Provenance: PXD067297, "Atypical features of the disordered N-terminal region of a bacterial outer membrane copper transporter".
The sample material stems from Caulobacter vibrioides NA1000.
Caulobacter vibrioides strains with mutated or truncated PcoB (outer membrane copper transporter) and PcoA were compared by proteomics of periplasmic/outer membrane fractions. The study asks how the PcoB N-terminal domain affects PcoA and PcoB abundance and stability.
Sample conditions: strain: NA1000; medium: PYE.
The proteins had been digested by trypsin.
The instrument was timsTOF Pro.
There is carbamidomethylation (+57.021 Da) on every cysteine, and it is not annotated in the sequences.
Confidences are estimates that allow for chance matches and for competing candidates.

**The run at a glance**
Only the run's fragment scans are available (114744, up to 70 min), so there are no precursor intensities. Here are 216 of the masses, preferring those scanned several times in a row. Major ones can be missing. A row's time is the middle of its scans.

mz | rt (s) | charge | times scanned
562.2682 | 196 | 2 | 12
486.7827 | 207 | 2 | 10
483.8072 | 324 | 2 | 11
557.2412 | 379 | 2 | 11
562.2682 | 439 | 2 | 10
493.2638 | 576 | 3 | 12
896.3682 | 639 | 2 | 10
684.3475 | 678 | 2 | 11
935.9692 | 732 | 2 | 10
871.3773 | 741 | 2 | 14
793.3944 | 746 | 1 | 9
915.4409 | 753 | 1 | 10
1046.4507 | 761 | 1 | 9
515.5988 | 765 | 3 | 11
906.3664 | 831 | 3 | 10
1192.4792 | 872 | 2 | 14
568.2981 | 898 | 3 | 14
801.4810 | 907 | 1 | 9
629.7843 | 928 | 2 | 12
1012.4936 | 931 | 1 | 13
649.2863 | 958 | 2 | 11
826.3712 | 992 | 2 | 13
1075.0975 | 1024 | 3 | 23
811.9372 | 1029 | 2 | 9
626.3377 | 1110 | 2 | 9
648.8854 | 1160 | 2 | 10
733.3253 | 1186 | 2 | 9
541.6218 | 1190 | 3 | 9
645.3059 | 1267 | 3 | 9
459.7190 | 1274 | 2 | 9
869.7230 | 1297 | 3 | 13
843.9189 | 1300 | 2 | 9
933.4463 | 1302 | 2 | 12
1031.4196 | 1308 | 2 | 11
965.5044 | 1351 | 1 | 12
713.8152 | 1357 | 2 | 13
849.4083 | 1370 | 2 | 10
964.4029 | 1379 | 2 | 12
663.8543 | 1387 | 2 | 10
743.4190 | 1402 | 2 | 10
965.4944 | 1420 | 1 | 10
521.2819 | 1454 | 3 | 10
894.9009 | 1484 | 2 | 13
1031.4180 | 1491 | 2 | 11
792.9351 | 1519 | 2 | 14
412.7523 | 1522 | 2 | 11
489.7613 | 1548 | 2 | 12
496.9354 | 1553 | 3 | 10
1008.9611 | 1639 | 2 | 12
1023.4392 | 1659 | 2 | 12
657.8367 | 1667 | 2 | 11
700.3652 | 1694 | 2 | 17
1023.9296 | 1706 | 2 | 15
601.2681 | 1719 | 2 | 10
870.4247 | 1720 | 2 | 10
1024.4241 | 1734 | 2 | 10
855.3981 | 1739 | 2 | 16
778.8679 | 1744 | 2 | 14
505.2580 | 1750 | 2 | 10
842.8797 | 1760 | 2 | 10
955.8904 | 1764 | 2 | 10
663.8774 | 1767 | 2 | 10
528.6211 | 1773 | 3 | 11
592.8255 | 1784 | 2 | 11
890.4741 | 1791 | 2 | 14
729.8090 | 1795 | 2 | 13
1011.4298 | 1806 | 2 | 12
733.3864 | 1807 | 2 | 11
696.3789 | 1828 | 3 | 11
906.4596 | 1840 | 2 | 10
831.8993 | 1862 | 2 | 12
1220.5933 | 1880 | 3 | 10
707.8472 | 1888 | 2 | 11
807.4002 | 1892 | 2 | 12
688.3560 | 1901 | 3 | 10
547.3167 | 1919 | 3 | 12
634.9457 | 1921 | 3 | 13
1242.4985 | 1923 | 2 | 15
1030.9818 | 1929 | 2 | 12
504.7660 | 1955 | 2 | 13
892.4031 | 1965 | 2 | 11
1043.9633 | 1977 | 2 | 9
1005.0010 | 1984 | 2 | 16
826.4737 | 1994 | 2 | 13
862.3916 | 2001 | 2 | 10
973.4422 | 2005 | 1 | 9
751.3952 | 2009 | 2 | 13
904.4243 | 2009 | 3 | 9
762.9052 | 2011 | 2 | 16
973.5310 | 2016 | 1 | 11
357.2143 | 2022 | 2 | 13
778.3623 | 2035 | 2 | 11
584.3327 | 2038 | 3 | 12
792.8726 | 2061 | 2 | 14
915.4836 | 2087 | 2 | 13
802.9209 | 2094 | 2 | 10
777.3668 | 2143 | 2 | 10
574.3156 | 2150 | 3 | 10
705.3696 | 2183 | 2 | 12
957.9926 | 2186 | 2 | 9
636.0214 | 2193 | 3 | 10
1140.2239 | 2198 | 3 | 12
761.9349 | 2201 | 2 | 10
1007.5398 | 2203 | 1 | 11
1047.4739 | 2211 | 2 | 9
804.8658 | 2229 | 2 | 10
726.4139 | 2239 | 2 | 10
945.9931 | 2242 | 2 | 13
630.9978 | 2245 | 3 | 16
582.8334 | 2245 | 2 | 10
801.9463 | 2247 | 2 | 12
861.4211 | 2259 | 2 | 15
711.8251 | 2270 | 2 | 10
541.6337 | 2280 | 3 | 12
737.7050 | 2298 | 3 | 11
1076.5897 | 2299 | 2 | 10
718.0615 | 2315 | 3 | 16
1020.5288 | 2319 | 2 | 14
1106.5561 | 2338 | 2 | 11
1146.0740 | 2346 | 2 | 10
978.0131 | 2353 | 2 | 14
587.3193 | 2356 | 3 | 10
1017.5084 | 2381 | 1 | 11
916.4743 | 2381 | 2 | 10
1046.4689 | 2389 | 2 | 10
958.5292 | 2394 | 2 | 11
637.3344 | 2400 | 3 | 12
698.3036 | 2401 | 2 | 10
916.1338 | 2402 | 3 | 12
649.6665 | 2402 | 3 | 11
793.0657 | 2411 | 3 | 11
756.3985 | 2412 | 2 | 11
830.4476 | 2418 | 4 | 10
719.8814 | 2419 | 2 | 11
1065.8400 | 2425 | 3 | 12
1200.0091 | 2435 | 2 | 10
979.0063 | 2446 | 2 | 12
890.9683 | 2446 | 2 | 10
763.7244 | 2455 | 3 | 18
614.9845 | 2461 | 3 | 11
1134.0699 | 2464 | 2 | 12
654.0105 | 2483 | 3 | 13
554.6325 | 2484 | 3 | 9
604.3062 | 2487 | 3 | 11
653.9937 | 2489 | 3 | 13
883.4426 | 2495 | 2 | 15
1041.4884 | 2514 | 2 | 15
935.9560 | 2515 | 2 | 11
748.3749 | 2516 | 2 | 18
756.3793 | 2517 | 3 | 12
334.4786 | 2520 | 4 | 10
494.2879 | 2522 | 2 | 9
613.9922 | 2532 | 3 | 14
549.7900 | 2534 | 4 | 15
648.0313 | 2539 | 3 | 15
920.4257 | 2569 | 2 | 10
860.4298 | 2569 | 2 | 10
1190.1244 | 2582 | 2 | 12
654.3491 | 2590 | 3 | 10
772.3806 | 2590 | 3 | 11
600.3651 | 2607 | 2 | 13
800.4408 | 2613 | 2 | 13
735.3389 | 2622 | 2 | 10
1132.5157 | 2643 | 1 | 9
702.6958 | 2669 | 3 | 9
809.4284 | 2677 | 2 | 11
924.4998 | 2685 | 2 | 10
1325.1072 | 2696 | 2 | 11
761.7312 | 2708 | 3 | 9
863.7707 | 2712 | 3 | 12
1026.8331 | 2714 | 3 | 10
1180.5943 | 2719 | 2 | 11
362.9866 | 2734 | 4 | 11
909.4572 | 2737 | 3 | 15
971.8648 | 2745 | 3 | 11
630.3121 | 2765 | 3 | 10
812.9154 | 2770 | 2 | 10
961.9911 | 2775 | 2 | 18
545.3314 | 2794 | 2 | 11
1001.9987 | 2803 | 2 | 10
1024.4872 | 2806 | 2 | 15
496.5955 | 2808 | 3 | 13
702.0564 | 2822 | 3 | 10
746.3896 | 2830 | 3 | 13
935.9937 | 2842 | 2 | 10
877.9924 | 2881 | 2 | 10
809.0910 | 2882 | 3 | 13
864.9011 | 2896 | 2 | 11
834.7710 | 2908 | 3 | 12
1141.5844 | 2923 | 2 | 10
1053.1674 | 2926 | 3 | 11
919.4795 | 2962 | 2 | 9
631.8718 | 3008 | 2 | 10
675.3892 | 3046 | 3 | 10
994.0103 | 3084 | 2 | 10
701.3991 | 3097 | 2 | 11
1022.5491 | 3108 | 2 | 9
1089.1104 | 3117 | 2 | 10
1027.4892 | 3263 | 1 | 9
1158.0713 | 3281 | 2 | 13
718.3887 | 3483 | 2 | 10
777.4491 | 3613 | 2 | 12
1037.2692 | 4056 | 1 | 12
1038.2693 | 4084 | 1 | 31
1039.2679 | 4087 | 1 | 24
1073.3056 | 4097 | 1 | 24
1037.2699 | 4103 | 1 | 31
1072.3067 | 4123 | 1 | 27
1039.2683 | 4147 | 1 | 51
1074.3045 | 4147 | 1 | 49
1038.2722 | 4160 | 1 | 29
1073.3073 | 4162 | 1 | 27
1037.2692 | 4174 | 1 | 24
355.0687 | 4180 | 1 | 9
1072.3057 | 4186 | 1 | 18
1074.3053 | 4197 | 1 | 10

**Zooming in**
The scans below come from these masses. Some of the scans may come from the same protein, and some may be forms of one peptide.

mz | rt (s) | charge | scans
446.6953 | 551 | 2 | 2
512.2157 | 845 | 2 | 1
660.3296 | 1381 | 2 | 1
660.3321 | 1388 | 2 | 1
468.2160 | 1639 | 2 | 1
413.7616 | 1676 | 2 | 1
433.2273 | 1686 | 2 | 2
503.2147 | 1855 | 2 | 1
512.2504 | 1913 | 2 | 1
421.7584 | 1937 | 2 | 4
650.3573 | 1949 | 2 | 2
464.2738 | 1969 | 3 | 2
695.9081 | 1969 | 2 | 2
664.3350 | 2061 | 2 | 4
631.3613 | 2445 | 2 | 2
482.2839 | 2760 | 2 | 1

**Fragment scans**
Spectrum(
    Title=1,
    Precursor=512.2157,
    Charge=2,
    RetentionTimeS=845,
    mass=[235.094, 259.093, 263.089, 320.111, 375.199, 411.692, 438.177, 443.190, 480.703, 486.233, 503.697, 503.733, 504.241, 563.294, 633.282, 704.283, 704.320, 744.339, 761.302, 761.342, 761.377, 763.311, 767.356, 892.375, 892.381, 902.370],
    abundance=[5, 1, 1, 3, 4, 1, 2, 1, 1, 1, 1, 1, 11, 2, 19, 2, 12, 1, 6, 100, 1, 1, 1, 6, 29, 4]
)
What each peak is:
235.094,a2+
259.093,int. EE
263.089,b2+
320.111,b3+
375.199,y3+
438.177,y8-NH3++
486.233,y4-H2O+
503.697,parent-NH3++
504.241,y4+
633.282,y5+
704.320,y6+
761.342,y7+
892.381,y8+
Peptide call: MMGAEEAER
Certainty: confident

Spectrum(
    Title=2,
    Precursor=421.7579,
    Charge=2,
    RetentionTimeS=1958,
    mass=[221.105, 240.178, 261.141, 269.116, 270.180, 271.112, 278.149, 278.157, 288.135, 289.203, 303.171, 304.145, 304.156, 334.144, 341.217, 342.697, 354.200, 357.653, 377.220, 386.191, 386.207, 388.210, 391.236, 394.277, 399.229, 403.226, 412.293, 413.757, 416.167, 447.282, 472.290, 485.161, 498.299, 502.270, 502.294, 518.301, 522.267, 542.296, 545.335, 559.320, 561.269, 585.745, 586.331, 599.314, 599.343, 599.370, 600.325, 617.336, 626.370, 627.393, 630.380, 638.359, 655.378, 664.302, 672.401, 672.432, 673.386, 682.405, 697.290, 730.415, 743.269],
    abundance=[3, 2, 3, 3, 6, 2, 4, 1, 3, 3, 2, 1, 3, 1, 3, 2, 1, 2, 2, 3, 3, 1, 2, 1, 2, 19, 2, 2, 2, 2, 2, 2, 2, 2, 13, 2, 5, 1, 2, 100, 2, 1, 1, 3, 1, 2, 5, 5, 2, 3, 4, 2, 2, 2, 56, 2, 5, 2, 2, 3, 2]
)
What each peak is:
270.180,int. LGV
304.156,y2+
341.217,b4+
386.207,y3-NH3+
403.226,y3+
502.294,y4+
542.296,y5-NH3+
559.320,y5+
655.378,y6-NH3+
672.401,y6+
Peptide call: GLLGVVER
Certainty: confident

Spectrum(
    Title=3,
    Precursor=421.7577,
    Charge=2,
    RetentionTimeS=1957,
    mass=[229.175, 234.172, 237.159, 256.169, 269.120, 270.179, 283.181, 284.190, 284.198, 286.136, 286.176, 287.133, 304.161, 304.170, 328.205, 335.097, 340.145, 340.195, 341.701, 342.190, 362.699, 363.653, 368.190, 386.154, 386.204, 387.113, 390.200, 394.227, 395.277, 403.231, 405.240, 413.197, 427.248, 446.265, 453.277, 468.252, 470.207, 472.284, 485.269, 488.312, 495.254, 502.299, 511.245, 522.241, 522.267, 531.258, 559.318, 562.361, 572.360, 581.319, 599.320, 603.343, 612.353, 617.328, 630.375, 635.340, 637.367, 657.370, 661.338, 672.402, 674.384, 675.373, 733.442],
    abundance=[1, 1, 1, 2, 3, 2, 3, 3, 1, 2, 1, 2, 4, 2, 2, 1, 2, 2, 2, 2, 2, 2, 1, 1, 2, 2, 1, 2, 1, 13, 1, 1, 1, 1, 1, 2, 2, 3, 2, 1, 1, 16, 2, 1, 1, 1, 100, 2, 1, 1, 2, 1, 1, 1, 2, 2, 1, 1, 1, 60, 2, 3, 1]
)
Same precursor as scan 2 and at about the same time. The peaks in common include scan 2's y2+, y3+, y4+, y5+ and y6+.
What each peak is:
270.179,int. LGV
284.198,b3+
287.133,y2-NH3+
304.161,y2+
386.204,y3-NH3+
403.231,y3+
485.269,y4-NH3+
502.299,y4+
559.318,y5+
672.402,y6+
Peptide call: GLLGVVER
Certainty: confident

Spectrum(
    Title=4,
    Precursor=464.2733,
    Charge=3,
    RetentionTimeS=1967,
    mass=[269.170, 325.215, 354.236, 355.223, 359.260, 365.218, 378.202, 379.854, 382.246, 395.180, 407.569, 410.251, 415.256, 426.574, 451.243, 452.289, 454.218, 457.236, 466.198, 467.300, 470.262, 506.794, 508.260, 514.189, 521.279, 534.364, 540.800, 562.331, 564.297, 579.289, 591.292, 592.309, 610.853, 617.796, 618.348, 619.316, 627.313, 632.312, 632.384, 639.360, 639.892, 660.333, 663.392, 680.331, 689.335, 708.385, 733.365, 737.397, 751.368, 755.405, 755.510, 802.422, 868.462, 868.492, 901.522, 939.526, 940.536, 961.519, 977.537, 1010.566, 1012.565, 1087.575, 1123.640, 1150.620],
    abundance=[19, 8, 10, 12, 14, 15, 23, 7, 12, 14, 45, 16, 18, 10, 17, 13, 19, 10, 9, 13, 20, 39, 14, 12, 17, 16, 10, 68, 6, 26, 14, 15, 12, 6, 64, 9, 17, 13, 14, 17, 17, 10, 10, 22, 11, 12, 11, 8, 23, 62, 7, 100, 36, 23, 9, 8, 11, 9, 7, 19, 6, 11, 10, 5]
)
What each peak is:
378.202,y7++
407.569,y12+++
452.289,b5+
470.262,y9++
562.331,y11++
610.853,y12++
618.348,y6+
639.360,y13++
737.397,y7-H2O+
755.405,y7+
868.492,y8+
901.522,b10+
939.526,y9+
1010.566,y10+
1012.565,b11-H2O+
1123.640,y11+
Peptide call: LGPIAAIHGAETLK
Certainty: confident

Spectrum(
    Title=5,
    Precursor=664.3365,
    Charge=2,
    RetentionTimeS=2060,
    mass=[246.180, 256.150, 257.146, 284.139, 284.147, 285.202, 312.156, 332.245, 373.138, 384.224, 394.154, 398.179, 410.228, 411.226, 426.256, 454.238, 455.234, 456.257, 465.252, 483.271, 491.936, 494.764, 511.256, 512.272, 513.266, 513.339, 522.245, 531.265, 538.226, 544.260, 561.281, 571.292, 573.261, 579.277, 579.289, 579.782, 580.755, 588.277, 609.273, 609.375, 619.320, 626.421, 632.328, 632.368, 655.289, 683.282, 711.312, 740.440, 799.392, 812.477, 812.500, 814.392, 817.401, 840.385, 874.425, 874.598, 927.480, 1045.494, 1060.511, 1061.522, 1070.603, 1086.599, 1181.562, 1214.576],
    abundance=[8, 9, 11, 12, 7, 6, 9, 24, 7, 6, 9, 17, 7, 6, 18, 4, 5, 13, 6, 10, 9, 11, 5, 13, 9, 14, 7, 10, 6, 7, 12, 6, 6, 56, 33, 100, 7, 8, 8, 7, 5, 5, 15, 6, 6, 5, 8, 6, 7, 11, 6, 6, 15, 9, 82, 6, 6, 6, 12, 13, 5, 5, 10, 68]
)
What each peak is:
373.138,int. ADDA
398.179,int. GPWG
454.238,b4+
522.245,y10-NH3++
544.260,y5-NH3+
561.281,y5+
579.289,y11++
632.328,y6+
799.392,y8-H2O+
817.401,y8+
874.425,y9+
1060.511,y10+
1061.522,y10+ isotope
1181.562,b12+
1214.576,y12+
Peptide call: LGPWGGQADDALK
Certainty: confident

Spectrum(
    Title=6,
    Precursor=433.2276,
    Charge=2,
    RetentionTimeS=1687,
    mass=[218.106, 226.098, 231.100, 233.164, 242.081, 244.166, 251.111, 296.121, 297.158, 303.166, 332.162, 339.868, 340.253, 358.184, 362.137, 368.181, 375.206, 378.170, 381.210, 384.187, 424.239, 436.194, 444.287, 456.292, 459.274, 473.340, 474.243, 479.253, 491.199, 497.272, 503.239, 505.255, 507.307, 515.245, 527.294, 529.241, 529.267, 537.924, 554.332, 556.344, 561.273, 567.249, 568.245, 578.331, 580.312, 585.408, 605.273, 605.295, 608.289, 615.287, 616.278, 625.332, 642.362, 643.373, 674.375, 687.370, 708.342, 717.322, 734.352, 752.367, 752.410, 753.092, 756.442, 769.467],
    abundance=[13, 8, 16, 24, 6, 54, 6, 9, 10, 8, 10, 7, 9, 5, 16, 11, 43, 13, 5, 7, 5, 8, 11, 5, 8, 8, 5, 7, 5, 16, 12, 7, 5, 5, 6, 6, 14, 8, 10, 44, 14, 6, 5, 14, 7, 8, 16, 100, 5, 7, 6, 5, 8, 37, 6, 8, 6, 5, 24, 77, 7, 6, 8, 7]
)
What each peak is:
233.164,a2+
244.166,y2+
358.184,y3-NH3+
362.137,int. TEM
375.206,y3+
605.295,y5+
734.352,y6-H2O+
752.367,y6+
Peptide call: LFTEMPK
Certainty: probable

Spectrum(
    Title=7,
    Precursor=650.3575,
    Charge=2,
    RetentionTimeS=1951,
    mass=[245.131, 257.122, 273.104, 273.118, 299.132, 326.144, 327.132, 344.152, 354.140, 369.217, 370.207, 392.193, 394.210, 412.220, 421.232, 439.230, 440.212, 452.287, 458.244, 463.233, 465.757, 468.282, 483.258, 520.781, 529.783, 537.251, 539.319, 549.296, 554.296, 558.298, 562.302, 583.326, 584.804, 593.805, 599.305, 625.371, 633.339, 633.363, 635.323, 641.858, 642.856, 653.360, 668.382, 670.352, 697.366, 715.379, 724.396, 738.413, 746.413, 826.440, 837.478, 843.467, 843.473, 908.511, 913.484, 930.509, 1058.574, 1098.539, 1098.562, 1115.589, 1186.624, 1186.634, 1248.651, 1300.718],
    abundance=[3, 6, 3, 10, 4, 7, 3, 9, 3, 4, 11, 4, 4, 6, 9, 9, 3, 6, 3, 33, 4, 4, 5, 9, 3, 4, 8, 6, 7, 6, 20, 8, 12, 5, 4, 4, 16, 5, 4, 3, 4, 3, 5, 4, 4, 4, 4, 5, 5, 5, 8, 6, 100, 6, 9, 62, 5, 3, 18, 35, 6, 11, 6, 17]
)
What each peak is:
257.122,int. AGQ
273.118,int. GQS
370.207,b4+
392.193,y3+
439.230,b5-H2O+
440.212,b5-NH3+
452.287,int. PLAVA
463.233,y4+
465.757,y9++
520.781,y10-H2O++
529.783,y10++
549.296,y11-H2O++
554.296,b6+
558.298,y11++
562.302,y5+
583.326,int. PLAVAM
584.804,y12-H2O++
593.805,y12++
633.339,y6+
738.413,b8+
746.413,y7+
826.440,y8-NH3+
837.478,b9+
843.473,y8+
908.511,b10+
913.484,y9-NH3+
930.509,y9+
1058.574,y10+
1098.562,y11-NH3+
1115.589,y11+
1186.624,y12+
Peptide call: IAGQSPLAVAMNK
Certainty: confident

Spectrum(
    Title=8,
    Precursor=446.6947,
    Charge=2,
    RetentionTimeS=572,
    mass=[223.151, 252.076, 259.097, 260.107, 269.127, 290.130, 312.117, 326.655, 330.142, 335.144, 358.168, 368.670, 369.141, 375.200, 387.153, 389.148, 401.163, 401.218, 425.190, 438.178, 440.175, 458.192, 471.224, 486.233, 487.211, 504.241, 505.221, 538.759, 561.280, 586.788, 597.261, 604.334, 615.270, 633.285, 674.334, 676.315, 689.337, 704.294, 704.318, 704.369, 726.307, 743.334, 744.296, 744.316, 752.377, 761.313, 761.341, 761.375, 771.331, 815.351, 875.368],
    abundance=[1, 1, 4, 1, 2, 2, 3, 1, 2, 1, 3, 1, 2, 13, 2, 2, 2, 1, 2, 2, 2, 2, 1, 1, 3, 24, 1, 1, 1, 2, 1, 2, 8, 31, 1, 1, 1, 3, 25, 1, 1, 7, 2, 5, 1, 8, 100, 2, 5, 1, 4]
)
Relative to scan 1, the neutral mass is about 131.04 Da lighter. Recurring here: scan 1's y3+, y4+, y5+, y6+ and y7+.
What each peak is:
260.107,b3+
358.168,y3-NH3+
375.200,y3+
387.153,int. GAEE
389.148,b4+
401.163,int. AEEA
438.178,parent-NH3++
486.233,y4-H2O+
487.211,y4-NH3+
504.241,y4+
615.270,y5-H2O+
633.285,y5+
704.318,y6+
743.334,y7-H2O+
744.316,y7-NH3+
761.341,y7+
Peptide call: MGAEEAER
Certainty: confident

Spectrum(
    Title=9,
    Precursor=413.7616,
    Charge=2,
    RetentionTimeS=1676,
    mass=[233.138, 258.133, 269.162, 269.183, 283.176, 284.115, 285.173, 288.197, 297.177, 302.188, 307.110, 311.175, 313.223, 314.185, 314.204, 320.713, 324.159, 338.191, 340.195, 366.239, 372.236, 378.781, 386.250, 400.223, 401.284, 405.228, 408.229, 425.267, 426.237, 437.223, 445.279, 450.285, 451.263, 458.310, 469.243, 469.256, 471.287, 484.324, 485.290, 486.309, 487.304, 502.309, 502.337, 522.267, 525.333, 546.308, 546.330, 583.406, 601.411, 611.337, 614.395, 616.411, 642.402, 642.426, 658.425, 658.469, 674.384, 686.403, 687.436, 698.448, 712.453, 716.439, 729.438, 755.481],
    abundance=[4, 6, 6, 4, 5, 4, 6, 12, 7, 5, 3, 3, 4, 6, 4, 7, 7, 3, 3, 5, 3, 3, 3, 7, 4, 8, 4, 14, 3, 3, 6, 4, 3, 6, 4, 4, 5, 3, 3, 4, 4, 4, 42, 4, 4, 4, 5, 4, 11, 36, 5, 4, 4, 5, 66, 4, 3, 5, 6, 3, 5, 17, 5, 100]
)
What each peak is:
288.197,y2+
320.713,y6-H2O++
401.284,y3+
408.229,b5-H2O+
426.237,b5+
484.324,y4-H2O+
502.337,y4+
601.411,y5+
658.425,y6+
755.481,y7+
Peptide call: APGVTLIR
Certainty: confident

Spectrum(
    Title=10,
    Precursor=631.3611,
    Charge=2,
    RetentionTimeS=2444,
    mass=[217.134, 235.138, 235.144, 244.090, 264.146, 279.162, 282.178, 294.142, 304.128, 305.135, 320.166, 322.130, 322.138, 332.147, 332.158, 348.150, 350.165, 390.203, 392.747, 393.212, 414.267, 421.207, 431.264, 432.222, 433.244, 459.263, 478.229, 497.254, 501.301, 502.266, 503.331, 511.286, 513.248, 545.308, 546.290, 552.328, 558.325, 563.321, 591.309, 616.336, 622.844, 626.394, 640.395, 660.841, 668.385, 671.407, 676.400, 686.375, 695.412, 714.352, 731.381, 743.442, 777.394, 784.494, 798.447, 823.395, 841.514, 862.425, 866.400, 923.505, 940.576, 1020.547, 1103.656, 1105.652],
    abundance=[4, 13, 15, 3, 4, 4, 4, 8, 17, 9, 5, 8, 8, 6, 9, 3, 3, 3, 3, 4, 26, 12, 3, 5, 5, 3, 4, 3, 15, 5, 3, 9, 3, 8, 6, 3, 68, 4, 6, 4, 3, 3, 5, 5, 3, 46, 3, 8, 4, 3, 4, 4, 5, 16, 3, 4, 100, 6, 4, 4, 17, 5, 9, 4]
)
What each peak is:
294.142,a3+
304.128,b3-H2O+
322.138,b3+
392.747,y8++
393.212,a4+
414.267,y4+
421.207,b4+
433.244,int. YVGL
478.229,b5+
501.301,y5+
552.328,y11++
558.325,y6+
563.321,a6+
591.309,b6+
622.844,parent-NH3++
671.407,y7+
686.375,b7-H2O+
784.494,y8+
841.514,y9+
940.576,y10+
1103.656,y11+
Peptide call: ASYVGLLGSPIGK
Certainty: confident

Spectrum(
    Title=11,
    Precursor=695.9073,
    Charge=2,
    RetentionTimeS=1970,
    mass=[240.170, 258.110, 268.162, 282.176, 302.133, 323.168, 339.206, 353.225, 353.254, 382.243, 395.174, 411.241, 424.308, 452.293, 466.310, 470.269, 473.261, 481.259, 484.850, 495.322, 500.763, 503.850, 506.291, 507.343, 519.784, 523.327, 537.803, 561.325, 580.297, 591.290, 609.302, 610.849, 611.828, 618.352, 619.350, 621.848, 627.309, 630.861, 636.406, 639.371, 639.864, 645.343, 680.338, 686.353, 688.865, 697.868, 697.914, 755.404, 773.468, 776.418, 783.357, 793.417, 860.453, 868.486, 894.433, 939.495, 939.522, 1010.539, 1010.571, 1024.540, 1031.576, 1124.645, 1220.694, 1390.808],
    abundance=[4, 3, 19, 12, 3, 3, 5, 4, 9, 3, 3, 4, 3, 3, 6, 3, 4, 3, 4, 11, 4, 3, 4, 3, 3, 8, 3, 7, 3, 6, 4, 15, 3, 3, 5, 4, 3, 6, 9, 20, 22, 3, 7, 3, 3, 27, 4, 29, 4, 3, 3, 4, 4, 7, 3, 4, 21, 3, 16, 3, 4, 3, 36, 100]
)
Same neutral mass as scan 4, at another charge and at about the same time. Shared peaks include scan 4's y6+, y7+, y8+, y9+, y9++, y10+, y12++ and y13++.
What each peak is:
240.170,a3+
258.110,int. GAE
268.162,b3+
302.133,int. AET
339.206,int. GPIA
452.293,b5+
470.269,y9++
473.261,y4-NH3+
523.327,b6+
561.325,y5+
610.849,y12++
618.352,y6+
630.861,y13-NH3++
636.406,b7+
639.371,y13++
755.404,y7+
773.468,b8+
868.486,y8+
939.522,y9+
1010.571,y10+
1220.694,y12+
1390.808,parent+
Peptide call: LGPIAAIHGAETLK
Certainty: confident

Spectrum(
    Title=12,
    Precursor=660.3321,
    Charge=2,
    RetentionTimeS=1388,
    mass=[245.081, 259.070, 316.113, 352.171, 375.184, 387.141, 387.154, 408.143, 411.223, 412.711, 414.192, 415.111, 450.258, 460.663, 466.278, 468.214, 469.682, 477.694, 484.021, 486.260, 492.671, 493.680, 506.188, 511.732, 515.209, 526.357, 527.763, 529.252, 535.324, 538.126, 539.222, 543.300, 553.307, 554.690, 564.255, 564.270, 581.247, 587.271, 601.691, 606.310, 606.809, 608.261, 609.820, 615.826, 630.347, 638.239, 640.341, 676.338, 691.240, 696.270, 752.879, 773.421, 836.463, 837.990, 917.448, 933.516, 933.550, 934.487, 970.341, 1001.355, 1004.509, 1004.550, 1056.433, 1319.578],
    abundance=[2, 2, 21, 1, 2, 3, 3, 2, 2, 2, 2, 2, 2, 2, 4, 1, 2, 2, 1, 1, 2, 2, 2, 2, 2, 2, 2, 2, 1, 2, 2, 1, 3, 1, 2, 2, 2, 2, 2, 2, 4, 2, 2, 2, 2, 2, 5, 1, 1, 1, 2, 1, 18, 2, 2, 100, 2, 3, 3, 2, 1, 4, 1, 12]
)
What each peak is:
245.081,b2+
316.113,b3+
387.154,b4+
466.278,y4+
553.307,y5+
581.247,b6+
640.341,y6+
836.463,y8+
933.516,y9+
1004.550,y10+
Peptide call: [Acetyl]-SDAAPPVSSPPPR
Certainty: confident

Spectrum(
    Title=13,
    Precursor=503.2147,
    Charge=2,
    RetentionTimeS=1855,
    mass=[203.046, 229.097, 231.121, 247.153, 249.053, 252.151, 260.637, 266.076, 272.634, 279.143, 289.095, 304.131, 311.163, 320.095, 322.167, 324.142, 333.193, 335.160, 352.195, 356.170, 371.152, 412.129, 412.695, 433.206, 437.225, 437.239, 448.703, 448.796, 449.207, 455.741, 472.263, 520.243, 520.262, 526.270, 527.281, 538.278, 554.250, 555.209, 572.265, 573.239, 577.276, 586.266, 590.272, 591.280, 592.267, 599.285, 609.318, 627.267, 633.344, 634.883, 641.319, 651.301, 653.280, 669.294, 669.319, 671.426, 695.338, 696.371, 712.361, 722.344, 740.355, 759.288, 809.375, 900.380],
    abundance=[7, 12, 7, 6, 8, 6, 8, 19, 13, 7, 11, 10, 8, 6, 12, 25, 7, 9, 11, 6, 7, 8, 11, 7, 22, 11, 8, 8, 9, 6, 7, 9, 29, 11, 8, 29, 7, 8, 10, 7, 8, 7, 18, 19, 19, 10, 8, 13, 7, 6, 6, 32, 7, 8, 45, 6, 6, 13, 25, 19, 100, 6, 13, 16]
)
What each peak is:
260.637,b4-H2O++
266.076,y2+
304.131,int. TMA
324.142,b2+
335.160,b5++
352.195,int. HIT
437.225,b3+
520.262,b4-H2O+
538.278,b4+
641.319,a5+
651.301,b5-H2O+
669.319,b5+
722.344,b6-H2O+
740.355,b6+
900.380,b7+
Peptide call: WHITMACS
Certainty: probable

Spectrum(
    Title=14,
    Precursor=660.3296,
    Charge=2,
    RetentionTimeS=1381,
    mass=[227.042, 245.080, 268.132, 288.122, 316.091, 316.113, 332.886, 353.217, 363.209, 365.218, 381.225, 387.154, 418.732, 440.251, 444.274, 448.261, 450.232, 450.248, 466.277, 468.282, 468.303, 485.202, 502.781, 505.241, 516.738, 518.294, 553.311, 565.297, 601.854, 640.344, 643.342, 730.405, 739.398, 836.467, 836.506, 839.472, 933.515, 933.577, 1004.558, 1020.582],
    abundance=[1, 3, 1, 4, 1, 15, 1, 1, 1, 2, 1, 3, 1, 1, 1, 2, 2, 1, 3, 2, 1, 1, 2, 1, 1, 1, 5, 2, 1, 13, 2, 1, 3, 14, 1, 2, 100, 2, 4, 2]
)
Same precursor as scan 12 and at about the same time. Shared peaks include that scan's b3+, b4+, y4+, y5+, y6+, y8+, y9+ and y10+.
What each peak is:
245.080,b2+
288.122,a3+
316.113,b3+
365.218,int. APPV
387.154,b4+
418.732,y8++
466.277,y4+
502.781,y10++
553.311,y5+
565.297,int. PPVSSP
640.344,y6+
739.398,y7+
836.467,y8+
933.515,y9+
1004.558,y10+
Peptide call: [Acetyl]-SDAAPPVSSPPPR
Certainty: confident

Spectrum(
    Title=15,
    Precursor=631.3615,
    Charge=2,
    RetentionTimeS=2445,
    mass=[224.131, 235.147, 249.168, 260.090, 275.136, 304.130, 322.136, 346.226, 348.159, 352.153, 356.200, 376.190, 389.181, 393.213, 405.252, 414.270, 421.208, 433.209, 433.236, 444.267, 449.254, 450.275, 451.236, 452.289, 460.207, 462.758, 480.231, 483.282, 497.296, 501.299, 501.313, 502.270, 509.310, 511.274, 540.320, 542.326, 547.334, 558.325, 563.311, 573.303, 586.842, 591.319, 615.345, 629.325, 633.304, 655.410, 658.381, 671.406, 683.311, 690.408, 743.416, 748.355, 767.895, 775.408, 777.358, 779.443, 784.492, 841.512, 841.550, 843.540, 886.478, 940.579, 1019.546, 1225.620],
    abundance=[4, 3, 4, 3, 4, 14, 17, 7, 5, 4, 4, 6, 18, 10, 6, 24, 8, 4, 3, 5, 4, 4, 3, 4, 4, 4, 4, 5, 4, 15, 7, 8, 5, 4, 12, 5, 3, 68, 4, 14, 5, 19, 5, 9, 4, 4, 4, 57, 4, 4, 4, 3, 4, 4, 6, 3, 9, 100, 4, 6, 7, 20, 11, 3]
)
The same precursor as scan 10 and at about the same time. Shared peaks include scan 10's b6+, y4+, y5+, y6+, y7+, y8+, y9+ and y10+.
What each peak is:
304.130,b3-H2O+
322.136,b3+
393.213,a4+
414.270,y4+
421.208,b4+
501.299,y5+
540.320,y6-H2O+
558.325,y6+
573.303,b6-H2O+
586.842,y12-H2O++
591.319,b6+
671.406,y7+
743.416,b8-H2O+
784.492,y8+
841.512,y9+
940.579,y10+
Peptide call: ASYVGLLGSPIGK
Certainty: confident

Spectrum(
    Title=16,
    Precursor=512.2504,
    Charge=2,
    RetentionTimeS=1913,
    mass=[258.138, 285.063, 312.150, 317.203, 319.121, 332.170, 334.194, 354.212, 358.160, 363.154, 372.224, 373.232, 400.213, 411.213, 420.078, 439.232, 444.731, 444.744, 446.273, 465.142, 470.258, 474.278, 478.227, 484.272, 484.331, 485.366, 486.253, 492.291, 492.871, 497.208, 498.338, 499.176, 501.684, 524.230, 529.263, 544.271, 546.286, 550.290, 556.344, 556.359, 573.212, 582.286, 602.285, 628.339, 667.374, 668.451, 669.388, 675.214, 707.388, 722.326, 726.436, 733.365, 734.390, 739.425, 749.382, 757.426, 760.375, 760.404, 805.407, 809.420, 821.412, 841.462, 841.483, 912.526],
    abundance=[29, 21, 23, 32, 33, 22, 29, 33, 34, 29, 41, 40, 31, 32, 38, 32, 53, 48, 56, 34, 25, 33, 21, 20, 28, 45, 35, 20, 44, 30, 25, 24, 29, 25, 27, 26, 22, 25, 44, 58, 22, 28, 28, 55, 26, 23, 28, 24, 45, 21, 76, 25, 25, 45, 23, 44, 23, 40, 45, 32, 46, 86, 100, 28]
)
What each peak is:
411.213,y7++
446.273,y4+
465.142,b4+
821.412,y7+
Peptide call: AMDM[Oxidation]ILTGR
Certainty: probable

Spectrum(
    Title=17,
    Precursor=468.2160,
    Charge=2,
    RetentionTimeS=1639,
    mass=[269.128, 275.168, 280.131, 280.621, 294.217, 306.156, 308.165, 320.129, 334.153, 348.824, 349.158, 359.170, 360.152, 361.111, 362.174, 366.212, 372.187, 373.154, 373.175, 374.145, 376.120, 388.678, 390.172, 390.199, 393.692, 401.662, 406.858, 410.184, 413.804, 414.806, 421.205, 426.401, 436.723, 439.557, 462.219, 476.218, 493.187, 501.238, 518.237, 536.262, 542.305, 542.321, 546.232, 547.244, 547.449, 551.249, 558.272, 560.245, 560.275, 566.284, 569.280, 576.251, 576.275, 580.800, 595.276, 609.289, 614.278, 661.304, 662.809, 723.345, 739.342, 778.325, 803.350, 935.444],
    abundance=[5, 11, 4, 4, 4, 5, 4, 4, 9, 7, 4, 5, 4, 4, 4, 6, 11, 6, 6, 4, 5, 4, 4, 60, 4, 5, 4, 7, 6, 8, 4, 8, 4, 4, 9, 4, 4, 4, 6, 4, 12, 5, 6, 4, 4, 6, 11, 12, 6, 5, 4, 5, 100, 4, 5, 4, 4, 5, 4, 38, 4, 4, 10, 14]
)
What each peak is:
275.168,y3+
280.131,y5-NH3++
306.156,int. FW-CO
334.153,int. FW
360.152,b3+
362.174,y6++
372.187,y4-H2O+
373.175,y4-NH3+
390.199,y4+
518.237,a4+
546.232,b4+
558.272,y5-H2O+
576.275,y5+
723.345,y6+
Peptide call: [Gln->pyro-Glu]-QTFWDAGK
Certainty: probable

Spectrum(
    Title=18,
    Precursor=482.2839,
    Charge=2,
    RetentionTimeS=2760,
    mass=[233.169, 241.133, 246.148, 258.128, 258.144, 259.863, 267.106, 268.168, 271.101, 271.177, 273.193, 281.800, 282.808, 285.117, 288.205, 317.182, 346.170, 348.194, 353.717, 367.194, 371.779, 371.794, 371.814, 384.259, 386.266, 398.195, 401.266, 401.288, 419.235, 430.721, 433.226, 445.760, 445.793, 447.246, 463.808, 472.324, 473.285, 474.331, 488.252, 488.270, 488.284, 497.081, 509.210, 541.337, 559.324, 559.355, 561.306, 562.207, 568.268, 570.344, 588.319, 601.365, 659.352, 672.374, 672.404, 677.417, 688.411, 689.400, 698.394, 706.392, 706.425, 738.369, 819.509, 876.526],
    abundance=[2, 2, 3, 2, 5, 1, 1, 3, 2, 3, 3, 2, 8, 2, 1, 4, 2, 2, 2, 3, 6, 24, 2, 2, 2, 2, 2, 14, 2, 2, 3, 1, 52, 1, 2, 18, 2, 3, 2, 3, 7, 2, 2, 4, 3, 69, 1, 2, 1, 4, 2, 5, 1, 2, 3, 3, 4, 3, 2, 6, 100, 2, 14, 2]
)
What each peak is:
258.144,b3+
271.177,y2-NH3+
288.205,y2+
348.194,int. LFS
353.717,y6++
384.259,y3-NH3+
401.288,y3+
472.324,y4+
473.285,parent-H2O++
559.355,y5+
688.411,y6-H2O+
689.400,y6-NH3+
706.425,y6+
819.509,y7+
876.526,y8+
Peptide call: SGLFSALIR
Certainty: confident

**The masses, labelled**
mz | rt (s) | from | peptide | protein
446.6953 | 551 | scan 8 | MGAEEAER | enoyl-CoA hydratase (A0A0H3C490)
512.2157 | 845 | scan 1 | MMGAEEAER | enoyl-CoA hydratase (A0A0H3C490)
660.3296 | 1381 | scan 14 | [Acetyl]-SDAAPPVSSPPPR | Aminobenzoyl-glutamate transport protein (A0A0H3C6A0)
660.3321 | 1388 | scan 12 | [Acetyl]-SDAAPPVSSPPPR | Aminobenzoyl-glutamate transport protein (A0A0H3C6A0)
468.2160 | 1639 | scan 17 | [Gln->pyro-Glu]-QTFWDAGK | sdhC
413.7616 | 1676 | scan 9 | APGVTLIR | enoyl-CoA hydratase (A0A0H3C490)
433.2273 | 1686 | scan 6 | LFTEMPK | Aminobenzoyl-glutamate transport protein (A0A0H3C6A0)
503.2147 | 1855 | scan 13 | WHITMACS | sdhC
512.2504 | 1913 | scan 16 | AMDM[Oxidation]ILTGR | enoyl-CoA hydratase (A0A0H3C490)
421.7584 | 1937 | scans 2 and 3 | GLLGVVER | Aminobenzoyl-glutamate transport protein (A0A0H3C6A0)
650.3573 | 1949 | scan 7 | IAGQSPLAVAMNK | enoyl-CoA hydratase (A0A0H3C490)
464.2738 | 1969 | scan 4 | LGPIAAIHGAETLK | Aminobenzoyl-glutamate transport protein (A0A0H3C6A0)
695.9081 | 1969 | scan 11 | LGPIAAIHGAETLK | Aminobenzoyl-glutamate transport protein (A0A0H3C6A0)
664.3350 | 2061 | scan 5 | LGPWGGQADDALK | Aminobenzoyl-glutamate transport protein (A0A0H3C6A0)
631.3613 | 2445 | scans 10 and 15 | ASYVGLLGSPIGK | sdhC
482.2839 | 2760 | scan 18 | SGLFSALIR | Aminobenzoyl-glutamate transport protein (A0A0H3C6A0)

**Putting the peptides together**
- Scans 1, 7, 8, 9 and 16: 5 peptides of enoyl-CoA hydratase (CCNA_00006, A0A0H3C490). These scans cover residues 15-22, 160-177 and 201-213 of its 262 residues.
- Scans 2, 3, 4, 5, 6, 11, 12, 14 and 18: 6 peptides of Aminobenzoyl-glutamate transport protein (CCNA_00782, A0A0H3C6A0). These scans cover residues 2-14, 17-24, 93-99, 123-131, 256-268 and 389-402 of its 539 residues.
- Scans 10, 13, 15 and 17: 3 peptides of Succinate dehydrogenase cytochrome b556 subunit (sdhC, A0A0H3CDW7). These scans cover residues 22-29, 61-73 and 93-100 of its 135 residues.